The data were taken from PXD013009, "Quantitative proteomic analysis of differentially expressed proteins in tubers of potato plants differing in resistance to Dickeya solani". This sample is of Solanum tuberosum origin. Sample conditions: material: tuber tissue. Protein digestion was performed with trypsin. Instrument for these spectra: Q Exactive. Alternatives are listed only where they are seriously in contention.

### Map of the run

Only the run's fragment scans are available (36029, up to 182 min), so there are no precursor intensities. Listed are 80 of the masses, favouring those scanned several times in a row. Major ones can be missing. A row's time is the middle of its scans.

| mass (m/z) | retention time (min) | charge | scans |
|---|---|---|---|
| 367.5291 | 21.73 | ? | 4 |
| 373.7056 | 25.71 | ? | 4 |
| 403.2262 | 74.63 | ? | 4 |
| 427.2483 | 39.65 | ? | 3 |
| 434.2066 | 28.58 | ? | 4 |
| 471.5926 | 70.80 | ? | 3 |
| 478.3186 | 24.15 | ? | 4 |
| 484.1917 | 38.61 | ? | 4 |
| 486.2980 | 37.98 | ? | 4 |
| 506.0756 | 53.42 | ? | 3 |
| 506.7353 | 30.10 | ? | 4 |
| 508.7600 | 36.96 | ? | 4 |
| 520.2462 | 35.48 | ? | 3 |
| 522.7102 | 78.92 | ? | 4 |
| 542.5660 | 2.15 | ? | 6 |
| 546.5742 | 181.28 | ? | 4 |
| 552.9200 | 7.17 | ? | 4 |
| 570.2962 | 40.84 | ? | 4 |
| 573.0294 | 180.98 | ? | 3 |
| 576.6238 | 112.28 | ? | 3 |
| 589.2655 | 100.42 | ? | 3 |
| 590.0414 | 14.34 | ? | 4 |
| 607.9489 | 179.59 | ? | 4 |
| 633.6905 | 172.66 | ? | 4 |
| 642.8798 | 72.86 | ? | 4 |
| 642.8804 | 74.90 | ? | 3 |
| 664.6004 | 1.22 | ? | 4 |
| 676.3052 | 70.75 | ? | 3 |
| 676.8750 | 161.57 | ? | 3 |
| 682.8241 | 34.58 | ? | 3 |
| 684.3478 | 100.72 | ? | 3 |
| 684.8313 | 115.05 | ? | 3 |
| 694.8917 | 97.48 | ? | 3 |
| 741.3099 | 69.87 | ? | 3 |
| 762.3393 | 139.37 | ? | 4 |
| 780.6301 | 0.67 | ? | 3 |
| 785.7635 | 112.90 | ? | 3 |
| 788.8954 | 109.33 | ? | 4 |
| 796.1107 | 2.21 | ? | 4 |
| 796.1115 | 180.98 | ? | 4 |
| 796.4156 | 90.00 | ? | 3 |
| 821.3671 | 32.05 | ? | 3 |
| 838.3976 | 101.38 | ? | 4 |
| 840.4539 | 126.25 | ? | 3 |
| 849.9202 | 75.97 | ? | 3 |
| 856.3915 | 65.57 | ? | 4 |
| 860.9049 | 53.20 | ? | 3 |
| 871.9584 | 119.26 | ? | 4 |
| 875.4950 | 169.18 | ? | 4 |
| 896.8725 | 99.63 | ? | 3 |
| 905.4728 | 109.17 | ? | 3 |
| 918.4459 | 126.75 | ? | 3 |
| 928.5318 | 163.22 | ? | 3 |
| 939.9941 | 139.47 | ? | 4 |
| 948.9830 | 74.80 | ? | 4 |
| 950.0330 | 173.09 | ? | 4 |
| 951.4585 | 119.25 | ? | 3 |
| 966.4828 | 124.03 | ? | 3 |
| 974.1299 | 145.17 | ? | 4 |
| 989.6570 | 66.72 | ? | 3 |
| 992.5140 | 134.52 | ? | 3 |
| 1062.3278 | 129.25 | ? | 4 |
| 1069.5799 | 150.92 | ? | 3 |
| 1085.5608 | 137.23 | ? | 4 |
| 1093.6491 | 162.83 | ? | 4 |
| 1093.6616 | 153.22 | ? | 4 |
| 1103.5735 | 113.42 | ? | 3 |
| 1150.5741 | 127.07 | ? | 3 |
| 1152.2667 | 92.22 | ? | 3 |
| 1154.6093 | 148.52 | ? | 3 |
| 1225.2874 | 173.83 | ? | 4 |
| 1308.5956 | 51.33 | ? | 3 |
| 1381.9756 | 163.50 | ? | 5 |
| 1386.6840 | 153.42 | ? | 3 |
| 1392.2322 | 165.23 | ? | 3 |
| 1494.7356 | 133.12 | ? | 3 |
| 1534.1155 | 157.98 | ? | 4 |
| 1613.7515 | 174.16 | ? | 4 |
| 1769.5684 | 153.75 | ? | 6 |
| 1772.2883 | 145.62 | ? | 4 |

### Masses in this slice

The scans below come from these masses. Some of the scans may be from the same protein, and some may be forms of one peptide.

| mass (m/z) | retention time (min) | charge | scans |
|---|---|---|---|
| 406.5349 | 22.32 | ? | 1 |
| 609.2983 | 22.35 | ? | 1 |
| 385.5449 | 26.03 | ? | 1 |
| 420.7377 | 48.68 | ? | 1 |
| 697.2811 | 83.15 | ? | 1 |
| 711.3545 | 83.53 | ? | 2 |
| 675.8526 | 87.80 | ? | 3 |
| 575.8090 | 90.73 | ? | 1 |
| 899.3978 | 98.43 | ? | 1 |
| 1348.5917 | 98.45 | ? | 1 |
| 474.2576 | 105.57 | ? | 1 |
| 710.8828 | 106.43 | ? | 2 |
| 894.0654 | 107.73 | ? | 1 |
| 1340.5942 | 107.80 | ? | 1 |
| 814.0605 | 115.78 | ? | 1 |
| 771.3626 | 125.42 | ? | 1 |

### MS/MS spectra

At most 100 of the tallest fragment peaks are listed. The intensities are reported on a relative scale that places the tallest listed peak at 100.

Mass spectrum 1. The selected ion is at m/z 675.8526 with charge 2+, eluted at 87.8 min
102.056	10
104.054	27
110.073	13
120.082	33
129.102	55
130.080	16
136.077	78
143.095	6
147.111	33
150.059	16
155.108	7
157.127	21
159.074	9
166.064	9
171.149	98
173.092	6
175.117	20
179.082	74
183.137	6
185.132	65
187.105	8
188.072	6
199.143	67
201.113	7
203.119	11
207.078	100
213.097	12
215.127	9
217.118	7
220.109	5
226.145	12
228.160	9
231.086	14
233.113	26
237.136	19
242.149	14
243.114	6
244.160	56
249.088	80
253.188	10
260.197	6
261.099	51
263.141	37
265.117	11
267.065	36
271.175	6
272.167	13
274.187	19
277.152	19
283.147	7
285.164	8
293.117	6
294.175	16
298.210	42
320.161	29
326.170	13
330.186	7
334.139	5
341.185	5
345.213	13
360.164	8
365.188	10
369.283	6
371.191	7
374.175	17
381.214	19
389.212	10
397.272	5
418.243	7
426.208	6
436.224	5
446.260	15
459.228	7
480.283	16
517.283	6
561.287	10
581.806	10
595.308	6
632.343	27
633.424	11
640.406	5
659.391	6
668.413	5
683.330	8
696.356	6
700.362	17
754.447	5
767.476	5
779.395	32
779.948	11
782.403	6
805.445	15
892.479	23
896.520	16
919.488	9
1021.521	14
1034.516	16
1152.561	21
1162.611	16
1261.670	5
Peak annotations:
147.111	y1
345.213	y3
446.260	y4
561.287	y5
779.395	y7
892.479	y8
1021.521	y9
1152.561	y10
199.143	b2
330.186	b3
459.228	b4
129.102	y1-H2O
171.149	a2
334.139	internal-FAD
374.175	internal-MEL
102.056	Imm-E
104.054	Imm-M
120.082	Imm-F
Match: VVMELFADTTPK (high, 99%)
Protein: Peptidyl-prolyl cis-trans isomerase (KY290_003313, A0ABQ7WSK4)

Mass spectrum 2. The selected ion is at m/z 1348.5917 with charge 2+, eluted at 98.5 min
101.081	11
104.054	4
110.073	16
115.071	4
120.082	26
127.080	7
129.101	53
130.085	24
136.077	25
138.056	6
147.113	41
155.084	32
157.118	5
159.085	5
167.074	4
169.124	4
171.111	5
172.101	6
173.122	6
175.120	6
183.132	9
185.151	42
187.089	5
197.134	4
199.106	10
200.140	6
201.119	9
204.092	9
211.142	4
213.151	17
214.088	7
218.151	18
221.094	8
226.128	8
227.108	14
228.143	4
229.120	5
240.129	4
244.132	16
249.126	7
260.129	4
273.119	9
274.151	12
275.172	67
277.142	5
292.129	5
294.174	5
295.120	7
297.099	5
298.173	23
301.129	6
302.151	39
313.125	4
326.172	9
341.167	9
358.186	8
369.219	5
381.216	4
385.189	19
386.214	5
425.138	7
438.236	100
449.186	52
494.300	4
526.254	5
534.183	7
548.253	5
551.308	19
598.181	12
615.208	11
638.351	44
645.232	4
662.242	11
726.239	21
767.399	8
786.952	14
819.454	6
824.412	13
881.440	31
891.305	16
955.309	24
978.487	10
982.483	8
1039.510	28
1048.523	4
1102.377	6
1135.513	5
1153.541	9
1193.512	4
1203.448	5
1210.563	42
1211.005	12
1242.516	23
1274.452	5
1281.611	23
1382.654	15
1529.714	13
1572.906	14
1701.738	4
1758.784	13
Peak annotations:
147.113	y1
218.151	y2
275.172	y3
438.236	y4
551.308	y5
638.351	y6
767.399	y7
824.412	y8
881.440	y9
982.483	y10
1039.510	y11
1153.541	y12
1210.563	y13
1281.611	y14
1382.654	y15
1529.714	y16
1701.738	y18
1758.784	y19
1242.516	y25++
129.101	y1-H2O
130.085	y1-NH3
200.140	y2-H2O
273.119	internal-NGT
292.129	internal-YGA
302.151	internal-PGF
449.186	internal-PGFM[Oxidation]
598.181	internal-PGFM[Oxidation]C[Methylthio]
726.239	internal-PGFM[Oxidation]C[Methylthio]Q
104.054	Imm-M
120.082	Imm-F
136.077	Imm-Y
Match: VIPGFM[Oxidation]C[Methylthio]QGGDFTAGNGTGGESIYGAK (high, 98%)
Protein: Peptidyl-prolyl cis-trans isomerase (KY290_003313, A0ABQ7WSK4)

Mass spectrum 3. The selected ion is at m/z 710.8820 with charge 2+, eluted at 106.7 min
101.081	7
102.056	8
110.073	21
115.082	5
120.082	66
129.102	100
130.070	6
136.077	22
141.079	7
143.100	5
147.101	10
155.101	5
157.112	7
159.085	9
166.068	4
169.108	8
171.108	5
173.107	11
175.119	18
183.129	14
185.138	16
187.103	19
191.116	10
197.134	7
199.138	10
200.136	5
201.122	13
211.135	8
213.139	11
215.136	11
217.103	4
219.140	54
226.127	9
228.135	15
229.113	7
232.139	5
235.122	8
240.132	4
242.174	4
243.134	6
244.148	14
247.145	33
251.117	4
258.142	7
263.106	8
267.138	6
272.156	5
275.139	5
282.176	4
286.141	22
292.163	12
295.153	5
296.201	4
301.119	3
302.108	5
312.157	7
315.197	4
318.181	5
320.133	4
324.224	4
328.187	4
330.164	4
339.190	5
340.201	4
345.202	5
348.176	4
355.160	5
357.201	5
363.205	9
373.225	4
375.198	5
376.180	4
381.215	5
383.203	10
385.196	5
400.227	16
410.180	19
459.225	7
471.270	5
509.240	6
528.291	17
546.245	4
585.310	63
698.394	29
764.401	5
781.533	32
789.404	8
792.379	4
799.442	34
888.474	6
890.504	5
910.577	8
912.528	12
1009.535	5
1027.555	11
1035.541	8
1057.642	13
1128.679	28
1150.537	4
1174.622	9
Peak annotations:
175.119	y1
232.139	y2
400.227	y4
471.270	y5
528.291	y6
585.310	y7
698.394	y8
799.442	y9
912.528	y10
1027.555	y11
1174.622	y12
247.145	b2
509.240	b4
383.203	y4-NH3
1009.535	y11-H2O
228.135	internal-IGG
312.157	internal-DLT-H2O
330.164	internal-DLT
120.082	Imm-F
Match: VFFDLTIGGAPAGR (high, 99%)
Protein: Peptidyl-prolyl cis-trans isomerase (KY290_003313, A0ABQ7WSK4)

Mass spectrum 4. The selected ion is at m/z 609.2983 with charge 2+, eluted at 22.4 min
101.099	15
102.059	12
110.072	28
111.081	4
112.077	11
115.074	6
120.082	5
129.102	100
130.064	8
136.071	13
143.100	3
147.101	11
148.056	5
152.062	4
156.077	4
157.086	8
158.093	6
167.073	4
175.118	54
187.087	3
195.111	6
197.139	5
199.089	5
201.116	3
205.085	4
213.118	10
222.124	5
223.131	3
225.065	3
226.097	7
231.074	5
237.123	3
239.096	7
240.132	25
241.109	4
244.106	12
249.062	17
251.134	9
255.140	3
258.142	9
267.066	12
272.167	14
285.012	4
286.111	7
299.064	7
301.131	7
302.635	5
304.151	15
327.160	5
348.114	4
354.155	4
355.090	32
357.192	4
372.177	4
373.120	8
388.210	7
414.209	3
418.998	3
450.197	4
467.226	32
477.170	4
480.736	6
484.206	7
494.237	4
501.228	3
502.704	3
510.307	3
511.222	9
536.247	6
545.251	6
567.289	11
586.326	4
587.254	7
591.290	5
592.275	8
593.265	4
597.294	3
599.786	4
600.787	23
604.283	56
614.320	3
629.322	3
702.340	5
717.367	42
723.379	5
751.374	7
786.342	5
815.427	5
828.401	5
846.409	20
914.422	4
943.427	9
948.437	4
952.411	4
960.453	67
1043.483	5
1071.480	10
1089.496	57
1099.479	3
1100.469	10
Peak annotations:
175.118	y1
467.226	y3
604.283	y4
717.367	y5
846.409	y6
960.453	y7
480.736	y7++
1089.496	y8
545.251	y8++
258.142	b2
501.228	b4
614.320	b5
751.374	b6
914.422	b7
1043.483	b8
158.093	y1-NH3
450.197	y3-NH3
587.254	y4-NH3
828.401	y6-H2O
943.427	y7-NH3
1071.480	y8-H2O
536.247	y8-H2O++
240.132	b2-H2O
484.206	b4-NH3
597.294	b5-NH3
723.379	a6
600.787	precursor-NH3++
301.131	internal-HY
494.237	internal-NELH
110.072	Imm-H
Match: KENELHYER (high, 99%)
Protein: Uncharacterized protein (LOC102585688, M1BUL7)

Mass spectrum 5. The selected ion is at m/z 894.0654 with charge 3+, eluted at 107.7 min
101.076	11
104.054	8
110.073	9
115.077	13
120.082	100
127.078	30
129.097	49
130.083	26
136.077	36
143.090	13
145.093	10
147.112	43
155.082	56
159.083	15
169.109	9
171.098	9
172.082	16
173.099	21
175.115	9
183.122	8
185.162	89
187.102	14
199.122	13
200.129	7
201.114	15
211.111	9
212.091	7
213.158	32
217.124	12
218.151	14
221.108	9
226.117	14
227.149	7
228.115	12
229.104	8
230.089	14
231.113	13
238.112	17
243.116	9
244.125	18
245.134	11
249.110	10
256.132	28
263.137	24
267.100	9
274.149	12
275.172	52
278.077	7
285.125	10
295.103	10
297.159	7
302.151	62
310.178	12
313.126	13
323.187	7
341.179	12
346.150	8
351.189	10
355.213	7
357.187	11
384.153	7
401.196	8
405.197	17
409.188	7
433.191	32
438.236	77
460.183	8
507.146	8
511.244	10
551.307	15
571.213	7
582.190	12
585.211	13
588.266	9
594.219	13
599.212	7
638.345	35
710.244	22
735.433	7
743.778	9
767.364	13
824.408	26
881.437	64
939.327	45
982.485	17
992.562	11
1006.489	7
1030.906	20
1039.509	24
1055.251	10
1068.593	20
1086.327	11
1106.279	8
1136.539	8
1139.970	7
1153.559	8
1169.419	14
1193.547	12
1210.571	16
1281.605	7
Relative to scan 2, the neutral mass is about 15.99 Da lighter. Shared peaks include scan 2's y6, y8, y9, y10, y11, y12, y13 and y14.
Peak annotations:
147.112	y1
218.151	y2
275.172	y3
438.236	y4
638.345	y6
824.408	y8
881.437	y9
982.485	y10
1039.509	y11
1153.559	y12
1210.571	y13
1281.605	y14
213.158	b2
211.111	y4-NH3++
511.244	y11-H2O++
1136.539	y12-NH3
1193.547	y13-NH3
185.162	a2
302.151	internal-PGF
433.191	internal-PGFM
582.190	internal-PGFMC[Methylthio]
710.244	internal-PGFMC[Methylthio]Q
104.054	Imm-M
120.082	Imm-F
136.077	Imm-Y
Match: VIPGFMC[Methylthio]QGGDFTAGNGTGGESIYGAK (high, 99%)
Protein: Peptidyl-prolyl cis-trans isomerase (KY290_003313, A0ABQ7WSK4)

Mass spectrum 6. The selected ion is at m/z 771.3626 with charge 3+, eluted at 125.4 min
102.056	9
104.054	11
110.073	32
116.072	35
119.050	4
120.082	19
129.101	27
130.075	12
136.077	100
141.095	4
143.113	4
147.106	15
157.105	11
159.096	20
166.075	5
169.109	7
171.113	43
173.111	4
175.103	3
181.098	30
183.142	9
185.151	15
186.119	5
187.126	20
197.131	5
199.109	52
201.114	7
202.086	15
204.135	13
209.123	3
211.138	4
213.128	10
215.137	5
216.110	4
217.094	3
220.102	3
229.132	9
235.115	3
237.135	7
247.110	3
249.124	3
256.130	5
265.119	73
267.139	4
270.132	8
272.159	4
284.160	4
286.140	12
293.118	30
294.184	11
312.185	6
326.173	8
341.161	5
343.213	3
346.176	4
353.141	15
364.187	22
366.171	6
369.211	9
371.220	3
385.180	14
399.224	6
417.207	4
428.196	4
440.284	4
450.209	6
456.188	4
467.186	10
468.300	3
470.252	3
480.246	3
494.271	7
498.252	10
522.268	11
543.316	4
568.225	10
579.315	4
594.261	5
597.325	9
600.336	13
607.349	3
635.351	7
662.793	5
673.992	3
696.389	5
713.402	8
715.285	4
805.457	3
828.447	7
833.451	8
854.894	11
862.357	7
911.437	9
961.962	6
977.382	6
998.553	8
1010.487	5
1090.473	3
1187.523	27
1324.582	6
Peak annotations:
204.135	y2
568.225	y5
715.285	y6
862.357	y7
977.382	y8
1090.473	y9
1187.523	y10
594.261	y10++
1324.582	y11
662.793	y11++
854.894	y15++
911.437	y16++
961.962	y17++
1010.487	y18++
673.992	y18+++
293.118	b2
129.101	y1-H2O
265.119	a2
272.159	internal-TIG
286.140	internal-GVE
326.173	internal-PLD
369.211	internal-PTIG
399.224	internal-IGVE
597.325	internal-PTIGVE
102.056	Imm-E
110.073	Imm-H
120.082	Imm-F
136.077	Imm-Y
Match: YEPTIGVEVHPLDFFTNC[Methylthio]GK (high, 99%)
Protein: GTP-binding nuclear protein (KY290_002904, A0ABQ7WRE3)

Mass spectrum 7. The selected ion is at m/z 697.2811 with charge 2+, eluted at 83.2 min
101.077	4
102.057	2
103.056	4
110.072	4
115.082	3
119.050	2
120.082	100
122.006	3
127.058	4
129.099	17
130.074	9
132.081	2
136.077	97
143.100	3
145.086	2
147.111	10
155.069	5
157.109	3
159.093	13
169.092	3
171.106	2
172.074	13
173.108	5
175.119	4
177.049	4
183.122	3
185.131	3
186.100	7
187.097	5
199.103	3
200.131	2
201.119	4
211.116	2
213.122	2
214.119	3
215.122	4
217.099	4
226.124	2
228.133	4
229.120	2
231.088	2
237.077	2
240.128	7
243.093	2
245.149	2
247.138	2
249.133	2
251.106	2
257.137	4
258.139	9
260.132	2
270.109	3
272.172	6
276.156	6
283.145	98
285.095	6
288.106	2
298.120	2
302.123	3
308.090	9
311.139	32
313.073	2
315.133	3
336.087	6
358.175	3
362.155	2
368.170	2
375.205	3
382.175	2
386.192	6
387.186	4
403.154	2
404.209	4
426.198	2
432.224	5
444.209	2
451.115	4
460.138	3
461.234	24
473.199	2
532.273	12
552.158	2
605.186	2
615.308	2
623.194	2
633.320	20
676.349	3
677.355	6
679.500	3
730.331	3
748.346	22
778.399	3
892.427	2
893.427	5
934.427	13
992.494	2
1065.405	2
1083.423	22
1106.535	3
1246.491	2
Peak annotations:
147.111	y1
276.156	y2
461.234	y4
532.273	y5
633.320	y6
748.346	y7
934.427	y8
1083.423	y9
1246.491	y10
311.139	b2
460.138	b3
387.186	y3-NH3
444.209	y4-NH3
615.308	y6-H2O
730.331	y7-H2O
1065.405	y9-H2O
283.145	a2
358.175	internal-TAGQ
552.158	internal-C[Methylthio]WDT
120.082	Imm-F
136.077	Imm-Y
159.093	Imm-W
Match: FYC[Methylthio]WDTAGQEK (high, 99%)
Protein: GTP-binding nuclear protein (KY290_002904, A0ABQ7WRE3)

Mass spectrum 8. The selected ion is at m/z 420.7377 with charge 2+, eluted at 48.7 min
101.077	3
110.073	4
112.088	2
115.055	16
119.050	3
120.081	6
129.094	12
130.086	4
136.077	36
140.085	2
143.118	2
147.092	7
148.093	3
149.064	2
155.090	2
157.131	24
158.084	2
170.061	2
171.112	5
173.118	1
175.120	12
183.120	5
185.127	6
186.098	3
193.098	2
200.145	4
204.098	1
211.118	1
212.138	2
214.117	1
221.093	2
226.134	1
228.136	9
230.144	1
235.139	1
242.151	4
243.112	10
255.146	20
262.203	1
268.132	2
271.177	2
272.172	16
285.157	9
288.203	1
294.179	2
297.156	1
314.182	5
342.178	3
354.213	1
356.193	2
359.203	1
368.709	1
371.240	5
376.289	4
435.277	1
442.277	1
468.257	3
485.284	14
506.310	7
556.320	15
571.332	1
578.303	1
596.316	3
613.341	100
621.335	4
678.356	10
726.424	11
Peak annotations:
175.120	y1
272.172	y2
442.277	y4
556.320	y5
171.112	b2
285.157	b3
255.146	y2-NH3
268.132	b3-NH3
143.118	a2
112.088	Imm-R-NH3
Match: VANNGIPR (low, 60%)
Protein: Uncharacterized protein (STB1_57t00026, Q60CW3), if the peptide is right

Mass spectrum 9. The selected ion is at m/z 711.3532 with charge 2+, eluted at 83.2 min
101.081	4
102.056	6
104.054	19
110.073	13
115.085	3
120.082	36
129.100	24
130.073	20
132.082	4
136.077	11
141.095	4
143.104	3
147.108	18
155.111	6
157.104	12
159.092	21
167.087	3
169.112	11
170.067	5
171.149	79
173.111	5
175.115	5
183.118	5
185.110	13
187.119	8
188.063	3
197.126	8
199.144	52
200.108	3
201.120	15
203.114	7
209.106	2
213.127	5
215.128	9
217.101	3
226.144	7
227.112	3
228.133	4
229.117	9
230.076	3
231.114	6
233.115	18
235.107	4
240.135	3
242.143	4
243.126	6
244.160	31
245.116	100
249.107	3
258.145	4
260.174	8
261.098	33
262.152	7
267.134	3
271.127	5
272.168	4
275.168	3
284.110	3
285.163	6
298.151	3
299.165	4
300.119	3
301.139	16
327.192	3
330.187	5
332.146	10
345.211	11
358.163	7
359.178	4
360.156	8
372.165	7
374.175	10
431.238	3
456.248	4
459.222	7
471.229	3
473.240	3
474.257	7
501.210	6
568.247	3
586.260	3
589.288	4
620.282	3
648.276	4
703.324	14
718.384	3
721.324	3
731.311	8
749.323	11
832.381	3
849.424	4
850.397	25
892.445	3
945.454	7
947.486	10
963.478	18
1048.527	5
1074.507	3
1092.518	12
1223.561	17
Peak annotations:
345.211	y3
474.257	y4
589.288	y5
703.324	y6
850.397	y7
963.478	y8
1092.518	y9
1223.561	y10
199.144	b2
330.187	b3
459.222	b4
456.248	y4-H2O
832.381	y7-H2O
945.454	y8-H2O
473.240	y8-H2O++
1074.507	y9-H2O
171.149	a2
360.156	internal-VME
374.175	internal-MEL
102.056	Imm-E
104.054	Imm-M
120.082	Imm-F
Match: VVMELFNDETPK (high, 99%)
Protein: a variant or close relative of Peptidyl-prolyl cis-trans isomerase (KY290_003313, A0ABQ7WSK4)

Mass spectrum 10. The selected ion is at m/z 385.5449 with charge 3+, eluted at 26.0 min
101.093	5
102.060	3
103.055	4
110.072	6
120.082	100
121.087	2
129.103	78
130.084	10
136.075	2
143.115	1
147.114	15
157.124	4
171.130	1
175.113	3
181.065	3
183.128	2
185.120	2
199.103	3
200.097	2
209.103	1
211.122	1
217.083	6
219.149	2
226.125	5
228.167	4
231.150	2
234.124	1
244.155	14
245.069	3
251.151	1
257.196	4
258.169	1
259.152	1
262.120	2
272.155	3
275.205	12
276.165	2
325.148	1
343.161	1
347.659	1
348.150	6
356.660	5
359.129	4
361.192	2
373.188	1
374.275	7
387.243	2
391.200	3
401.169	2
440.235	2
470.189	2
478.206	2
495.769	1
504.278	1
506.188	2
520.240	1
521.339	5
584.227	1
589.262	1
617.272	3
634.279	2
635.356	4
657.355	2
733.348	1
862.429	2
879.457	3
Peak annotations:
147.114	y1
275.205	y2
374.275	y3
521.339	y4
879.457	y7
440.235	y7++
504.278	y8++
391.200	b3
520.240	b4
634.279	b5
129.103	y1-H2O
130.084	y1-NH3
257.196	y2-H2O
862.429	y7-NH3
495.769	y8-NH3++
373.188	b3-H2O
234.124	internal-NF-CO
262.120	internal-NF
506.188	internal-DENF
120.082	Imm-F
121.087	Imm-F isotope
Match: FKDENFVKK (high, 99%)
Protein: Peptidyl-prolyl cis-trans isomerase (KY290_003313, A0ABQ7WSK4)

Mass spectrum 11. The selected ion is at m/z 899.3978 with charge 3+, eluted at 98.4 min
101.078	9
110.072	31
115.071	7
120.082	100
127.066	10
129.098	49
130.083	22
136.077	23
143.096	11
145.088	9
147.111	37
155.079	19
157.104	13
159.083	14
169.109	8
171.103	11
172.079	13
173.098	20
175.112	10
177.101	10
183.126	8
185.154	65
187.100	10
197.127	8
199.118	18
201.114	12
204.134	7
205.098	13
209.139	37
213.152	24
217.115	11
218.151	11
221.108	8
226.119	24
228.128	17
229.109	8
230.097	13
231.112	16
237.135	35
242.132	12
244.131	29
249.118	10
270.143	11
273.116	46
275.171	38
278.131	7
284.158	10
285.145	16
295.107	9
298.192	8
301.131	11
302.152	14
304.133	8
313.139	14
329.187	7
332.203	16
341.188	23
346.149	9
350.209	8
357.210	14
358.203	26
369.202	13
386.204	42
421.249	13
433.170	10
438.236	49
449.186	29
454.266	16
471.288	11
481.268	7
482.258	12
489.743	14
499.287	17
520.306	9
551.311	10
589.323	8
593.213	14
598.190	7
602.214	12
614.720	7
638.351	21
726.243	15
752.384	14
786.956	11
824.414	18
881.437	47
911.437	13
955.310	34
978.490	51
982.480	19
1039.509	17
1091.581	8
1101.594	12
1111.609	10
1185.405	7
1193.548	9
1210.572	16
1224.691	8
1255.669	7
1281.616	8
The same neutral mass as scan 2, in a different charge state and at about the same time. Recurring here: that scan's y5, y6, y8, y9, y10, y11, y13 and y14.
Peak annotations:
147.111	y1
218.151	y2
275.171	y3
438.236	y4
551.311	y5
638.351	y6
824.414	y8
881.437	y9
982.480	y10
1039.509	y11
1210.572	y13
1281.616	y14
1193.548	y13-NH3
302.152	internal-PGF
449.186	internal-PGFM[Oxidation]
726.243	internal-PGFM[Oxidation]C[Methylthio]Q
120.082	Imm-F
136.077	Imm-Y
Match: VIPGFM[Oxidation]C[Methylthio]QGGDFTAGNGTGGESIYGAK (fairly high, 90%)
Protein: Peptidyl-prolyl cis-trans isomerase (KY290_003313, A0ABQ7WSK4)

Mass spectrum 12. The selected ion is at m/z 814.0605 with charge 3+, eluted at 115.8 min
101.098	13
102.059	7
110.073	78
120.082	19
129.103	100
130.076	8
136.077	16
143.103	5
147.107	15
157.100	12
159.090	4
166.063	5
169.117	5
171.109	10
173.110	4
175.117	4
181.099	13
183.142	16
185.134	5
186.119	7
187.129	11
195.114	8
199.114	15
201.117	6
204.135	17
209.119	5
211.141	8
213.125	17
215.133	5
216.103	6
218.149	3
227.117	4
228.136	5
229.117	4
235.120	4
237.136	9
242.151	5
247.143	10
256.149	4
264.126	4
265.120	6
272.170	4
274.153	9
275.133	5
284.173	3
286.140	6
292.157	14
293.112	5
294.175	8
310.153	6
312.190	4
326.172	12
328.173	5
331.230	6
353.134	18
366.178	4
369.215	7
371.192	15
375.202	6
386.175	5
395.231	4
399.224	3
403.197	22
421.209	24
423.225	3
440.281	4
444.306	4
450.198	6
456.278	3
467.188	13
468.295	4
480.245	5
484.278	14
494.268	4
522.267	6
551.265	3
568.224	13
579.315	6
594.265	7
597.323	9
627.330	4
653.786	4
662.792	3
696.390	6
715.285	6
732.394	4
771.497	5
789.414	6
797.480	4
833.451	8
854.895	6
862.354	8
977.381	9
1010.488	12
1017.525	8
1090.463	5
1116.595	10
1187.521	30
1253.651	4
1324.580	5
Against scan 6, this peptide measures about 128.09 Da heavier. The peaks in common include that scan's y8, y9, y10, y10++, y11, y11++, y15++ and y18++. Shifted by that mass: that scan's b2 to 421.209 (b3 here).
Peak annotations:
204.135	y2
353.134	y3
568.224	y5
715.285	y6
862.354	y7
977.381	y8
1090.463	y9
1187.521	y10
594.265	y10++
1324.580	y11
662.792	y11++
854.895	y15++
1010.488	y18++
421.209	b3
732.394	b6
789.414	b7
1017.525	b9
1116.595	b10
1253.651	b11
627.330	b11++
129.103	y1-H2O
653.786	y11-H2O++
274.153	b2-H2O
403.197	b3-H2O
286.140	internal-GVE
312.190	internal-PTI
326.172	internal-PLD
366.178	internal-EVH
369.215	internal-PTIG
399.224	internal-IGVE
597.323	internal-PTIGVE
110.073	Imm-H
120.082	Imm-F
136.077	Imm-Y
Match: KYEPTIGVEVHPLDFFTNC[Methylthio]GK (high, 99%)
Protein: GTP-binding nuclear protein (KY290_002904, A0ABQ7WRE3)

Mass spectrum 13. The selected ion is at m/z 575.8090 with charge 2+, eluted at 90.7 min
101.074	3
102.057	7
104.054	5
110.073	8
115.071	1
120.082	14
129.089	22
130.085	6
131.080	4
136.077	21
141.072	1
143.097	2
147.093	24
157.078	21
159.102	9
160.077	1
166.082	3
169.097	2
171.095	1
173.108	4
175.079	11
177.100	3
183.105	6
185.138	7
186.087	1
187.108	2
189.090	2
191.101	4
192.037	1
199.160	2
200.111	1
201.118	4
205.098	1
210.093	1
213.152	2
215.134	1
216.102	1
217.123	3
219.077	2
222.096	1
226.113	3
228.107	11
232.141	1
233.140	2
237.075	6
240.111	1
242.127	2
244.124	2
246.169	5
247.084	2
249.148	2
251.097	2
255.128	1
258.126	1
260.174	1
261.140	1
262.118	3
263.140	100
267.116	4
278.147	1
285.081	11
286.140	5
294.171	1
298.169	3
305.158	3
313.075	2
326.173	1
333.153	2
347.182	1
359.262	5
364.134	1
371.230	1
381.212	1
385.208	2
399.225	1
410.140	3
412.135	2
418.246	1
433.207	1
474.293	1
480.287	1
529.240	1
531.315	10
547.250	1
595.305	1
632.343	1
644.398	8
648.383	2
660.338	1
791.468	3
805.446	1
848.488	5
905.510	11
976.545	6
Peak annotations:
359.262	y3
474.293	y4
531.315	y5
644.398	y6
791.468	y7
848.488	y8
905.510	y9
976.545	y10
130.085	y1-NH3
120.082	Imm-F
Match: SSAGGFLGDLVK (fairly high, 90%)
Protein: Glutathione peroxidase (LOC102591042, M1CHJ4)

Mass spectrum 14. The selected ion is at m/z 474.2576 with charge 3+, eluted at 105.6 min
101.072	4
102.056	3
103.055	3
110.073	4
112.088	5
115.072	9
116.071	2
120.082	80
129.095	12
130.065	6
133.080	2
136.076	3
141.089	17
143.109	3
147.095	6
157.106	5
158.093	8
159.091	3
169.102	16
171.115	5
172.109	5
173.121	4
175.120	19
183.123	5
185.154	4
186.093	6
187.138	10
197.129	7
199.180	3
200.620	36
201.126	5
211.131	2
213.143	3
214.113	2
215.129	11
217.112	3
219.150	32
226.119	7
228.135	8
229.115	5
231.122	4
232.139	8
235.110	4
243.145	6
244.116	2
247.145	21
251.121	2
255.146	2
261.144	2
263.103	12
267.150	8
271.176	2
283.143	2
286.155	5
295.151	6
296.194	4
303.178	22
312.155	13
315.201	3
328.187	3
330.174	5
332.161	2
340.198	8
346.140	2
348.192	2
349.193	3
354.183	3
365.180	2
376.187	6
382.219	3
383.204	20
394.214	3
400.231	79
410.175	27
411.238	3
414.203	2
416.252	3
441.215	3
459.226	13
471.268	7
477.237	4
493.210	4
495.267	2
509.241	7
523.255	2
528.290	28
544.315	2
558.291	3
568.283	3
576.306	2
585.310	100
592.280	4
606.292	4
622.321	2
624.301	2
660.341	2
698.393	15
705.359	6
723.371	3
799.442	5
Same neutral mass as scan 3, in a different charge state. Shared peaks include scan 3's y1, y2, y4, y5, y6, y7, y8 and y9.
Peak annotations:
175.120	y1
232.139	y2
303.178	y3
400.231	y4
200.620	y4++
471.268	y5
528.290	y6
585.310	y7
698.393	y8
799.442	y9
247.145	b2
394.214	b3
509.241	b4
622.321	b5
723.371	b6
158.093	y1-NH3
382.219	y4-H2O
383.204	y4-NH3
568.283	y7-NH3
705.359	b6-H2O
219.150	a2
171.115	internal-IG
226.119	internal-GAP
228.135	internal-IGG
235.110	internal-FD-CO
263.103	internal-FD
283.143	internal-GGAP
376.187	internal-FDL
477.237	internal-FDLT
523.255	internal-FFDL
112.088	Imm-R-NH3
120.082	Imm-F
Match: VFFDLTIGGAPAGR (high, 99%)
Protein: Peptidyl-prolyl cis-trans isomerase (KY290_003313, A0ABQ7WSK4)

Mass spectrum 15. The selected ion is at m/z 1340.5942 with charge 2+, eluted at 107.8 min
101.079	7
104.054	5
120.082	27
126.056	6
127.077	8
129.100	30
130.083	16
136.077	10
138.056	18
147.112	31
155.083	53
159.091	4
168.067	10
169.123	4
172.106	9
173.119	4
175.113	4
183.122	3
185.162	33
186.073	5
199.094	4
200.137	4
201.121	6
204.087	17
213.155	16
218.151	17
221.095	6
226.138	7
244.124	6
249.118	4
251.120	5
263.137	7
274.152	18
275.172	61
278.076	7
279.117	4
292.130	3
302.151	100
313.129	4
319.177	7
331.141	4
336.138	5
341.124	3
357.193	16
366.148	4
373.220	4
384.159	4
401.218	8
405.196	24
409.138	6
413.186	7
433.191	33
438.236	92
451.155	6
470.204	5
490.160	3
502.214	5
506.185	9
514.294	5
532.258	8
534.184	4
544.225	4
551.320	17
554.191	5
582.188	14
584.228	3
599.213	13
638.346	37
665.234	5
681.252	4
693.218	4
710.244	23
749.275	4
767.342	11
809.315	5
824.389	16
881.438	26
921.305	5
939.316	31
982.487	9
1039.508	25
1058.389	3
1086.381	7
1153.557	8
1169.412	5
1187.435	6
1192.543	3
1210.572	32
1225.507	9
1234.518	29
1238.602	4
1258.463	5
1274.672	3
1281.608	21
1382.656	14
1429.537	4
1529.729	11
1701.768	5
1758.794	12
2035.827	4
The same neutral mass as scan 5, in a different charge state and at about the same time. The peaks in common include scan 5's y4, y6, y9, y10, y11, y12, y13 and y14.
Peak annotations:
147.112	y1
218.151	y2
275.172	y3
438.236	y4
551.320	y5
638.346	y6
881.438	y9
982.487	y10
1039.508	y11
1153.557	y12
1210.572	y13
1281.608	y14
1382.656	y15
1529.729	y16
1701.768	y18
1758.794	y19
2035.827	y21
1234.518	y25++
201.121	y2-NH3
1225.507	y25-H2O++
185.162	a2
155.083	internal-PG
251.120	internal-FM-CO
279.117	internal-FM
292.130	internal-YGA
302.151	internal-PGF
336.138	internal-GFM
433.191	internal-PGFM
582.188	internal-PGFMC[Methylthio]
710.244	internal-PGFMC[Methylthio]Q
104.054	Imm-M
120.082	Imm-F
136.077	Imm-Y
Match: VIPGFMC[Methylthio]QGGDFTAGNGTGGESIYGAK (high, 99%)
Protein: Peptidyl-prolyl cis-trans isomerase (KY290_003313, A0ABQ7WSK4)

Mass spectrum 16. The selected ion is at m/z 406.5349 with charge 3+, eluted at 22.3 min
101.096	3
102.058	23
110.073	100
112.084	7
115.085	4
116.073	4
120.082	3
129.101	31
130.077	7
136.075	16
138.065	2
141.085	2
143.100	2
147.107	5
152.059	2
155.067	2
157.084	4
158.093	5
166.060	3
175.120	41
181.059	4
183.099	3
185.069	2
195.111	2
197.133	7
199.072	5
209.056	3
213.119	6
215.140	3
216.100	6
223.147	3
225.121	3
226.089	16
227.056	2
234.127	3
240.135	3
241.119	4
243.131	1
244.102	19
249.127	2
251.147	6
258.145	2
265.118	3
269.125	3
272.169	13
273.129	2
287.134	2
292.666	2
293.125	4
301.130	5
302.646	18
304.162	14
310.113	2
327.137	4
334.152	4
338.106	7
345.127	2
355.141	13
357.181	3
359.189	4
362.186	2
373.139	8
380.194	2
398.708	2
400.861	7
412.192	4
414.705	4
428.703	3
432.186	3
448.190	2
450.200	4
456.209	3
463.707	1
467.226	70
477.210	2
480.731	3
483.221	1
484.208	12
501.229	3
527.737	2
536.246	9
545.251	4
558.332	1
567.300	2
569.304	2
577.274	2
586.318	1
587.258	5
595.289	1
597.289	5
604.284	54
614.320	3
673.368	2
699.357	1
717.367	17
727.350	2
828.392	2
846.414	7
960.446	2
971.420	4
The same neutral mass as scan 4, at another charge and at about the same time. The peaks in common include scan 4's y1, y3, y4, y5, y6, y7, y7++ and y8++.
Peak annotations:
175.120	y1
304.162	y2
467.226	y3
604.284	y4
302.646	y4++
717.367	y5
359.189	y5++
846.414	y6
960.446	y7
480.731	y7++
545.251	y8++
258.145	b2
501.229	b4
614.320	b5
158.093	y1-NH3
287.134	y2-NH3
450.200	y3-NH3
587.258	y4-NH3
699.357	y5-H2O
828.392	y6-H2O
414.705	y6-H2O++
536.246	y8-H2O++
240.135	b2-H2O
241.119	b2-NH3
483.221	b4-H2O
484.208	b4-NH3
597.289	b5-NH3
586.318	a5
400.861	precursor-NH3+++
301.130	internal-HY
357.181	internal-NEL
362.186	internal-ELH-H2O
380.194	internal-ELH
110.073	Imm-H
136.075	Imm-Y
Match: KENELHYER (high, 99%)
Protein: Uncharacterized protein (LOC102585688, M1BUL7)

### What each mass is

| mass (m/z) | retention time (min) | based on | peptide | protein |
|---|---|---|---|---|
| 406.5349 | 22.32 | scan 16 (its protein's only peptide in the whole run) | KENELHYER | Uncharacterized protein (M1BUL7) (rests on one peptide) |
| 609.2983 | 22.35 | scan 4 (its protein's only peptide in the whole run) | KENELHYER | Uncharacterized protein (M1BUL7) (rests on one peptide) |
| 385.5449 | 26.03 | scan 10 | FKDENFVKK | Peptidyl-prolyl cis-trans isomerase (A0ABQ7WSK4) |
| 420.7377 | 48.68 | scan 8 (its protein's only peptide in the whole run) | VANNGIPR (uncertain) | Uncharacterized protein (Q60CW3), if the peptide is right (rests on one peptide) |
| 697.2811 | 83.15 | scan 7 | FYC[Methylthio]WDTAGQEK | GTP-binding nuclear protein (A0ABQ7WRE3) |
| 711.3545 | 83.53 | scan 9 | VVMELFNDETPK | a variant or close relative of Peptidyl-prolyl cis-trans isomerase (A0ABQ7WSK4) |
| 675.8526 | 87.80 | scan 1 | VVMELFADTTPK | Peptidyl-prolyl cis-trans isomerase (A0ABQ7WSK4) |
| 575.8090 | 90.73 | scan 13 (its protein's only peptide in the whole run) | SSAGGFLGDLVK | Glutathione peroxidase (M1CHJ4) (rests on one peptide) |
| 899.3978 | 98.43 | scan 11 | VIPGFM[Oxidation]C[Methylthio]QGGDFTAGNGTGGESIYGAK | Peptidyl-prolyl cis-trans isomerase (A0ABQ7WSK4) |
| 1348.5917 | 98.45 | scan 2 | VIPGFM[Oxidation]C[Methylthio]QGGDFTAGNGTGGESIYGAK | Peptidyl-prolyl cis-trans isomerase (A0ABQ7WSK4) |
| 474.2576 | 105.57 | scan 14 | VFFDLTIGGAPAGR | Peptidyl-prolyl cis-trans isomerase (A0ABQ7WSK4) |
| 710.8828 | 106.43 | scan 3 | VFFDLTIGGAPAGR | Peptidyl-prolyl cis-trans isomerase (A0ABQ7WSK4) |
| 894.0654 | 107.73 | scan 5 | VIPGFMC[Methylthio]QGGDFTAGNGTGGESIYGAK | Peptidyl-prolyl cis-trans isomerase (A0ABQ7WSK4) |
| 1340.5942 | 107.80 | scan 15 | VIPGFMC[Methylthio]QGGDFTAGNGTGGESIYGAK | Peptidyl-prolyl cis-trans isomerase (A0ABQ7WSK4) |
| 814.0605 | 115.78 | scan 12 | KYEPTIGVEVHPLDFFTNC[Methylthio]GK | GTP-binding nuclear protein (A0ABQ7WRE3) |
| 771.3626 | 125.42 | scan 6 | YEPTIGVEVHPLDFFTNC[Methylthio]GK | GTP-binding nuclear protein (A0ABQ7WRE3) |

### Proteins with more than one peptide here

- Scans 1, 2, 3, 5, 9, 10, 11, 14 and 15: 5 peptides of Peptidyl-prolyl cis-trans isomerase (KY290_003313, A0ABQ7WSK4) or of its close relatives.
- Scans 6, 7 and 12: 3 peptides of GTP-binding nuclear protein (KY290_002904, A0ABQ7WRE3). These scans cover residues 119-139 and 142-152 of its 299 residues.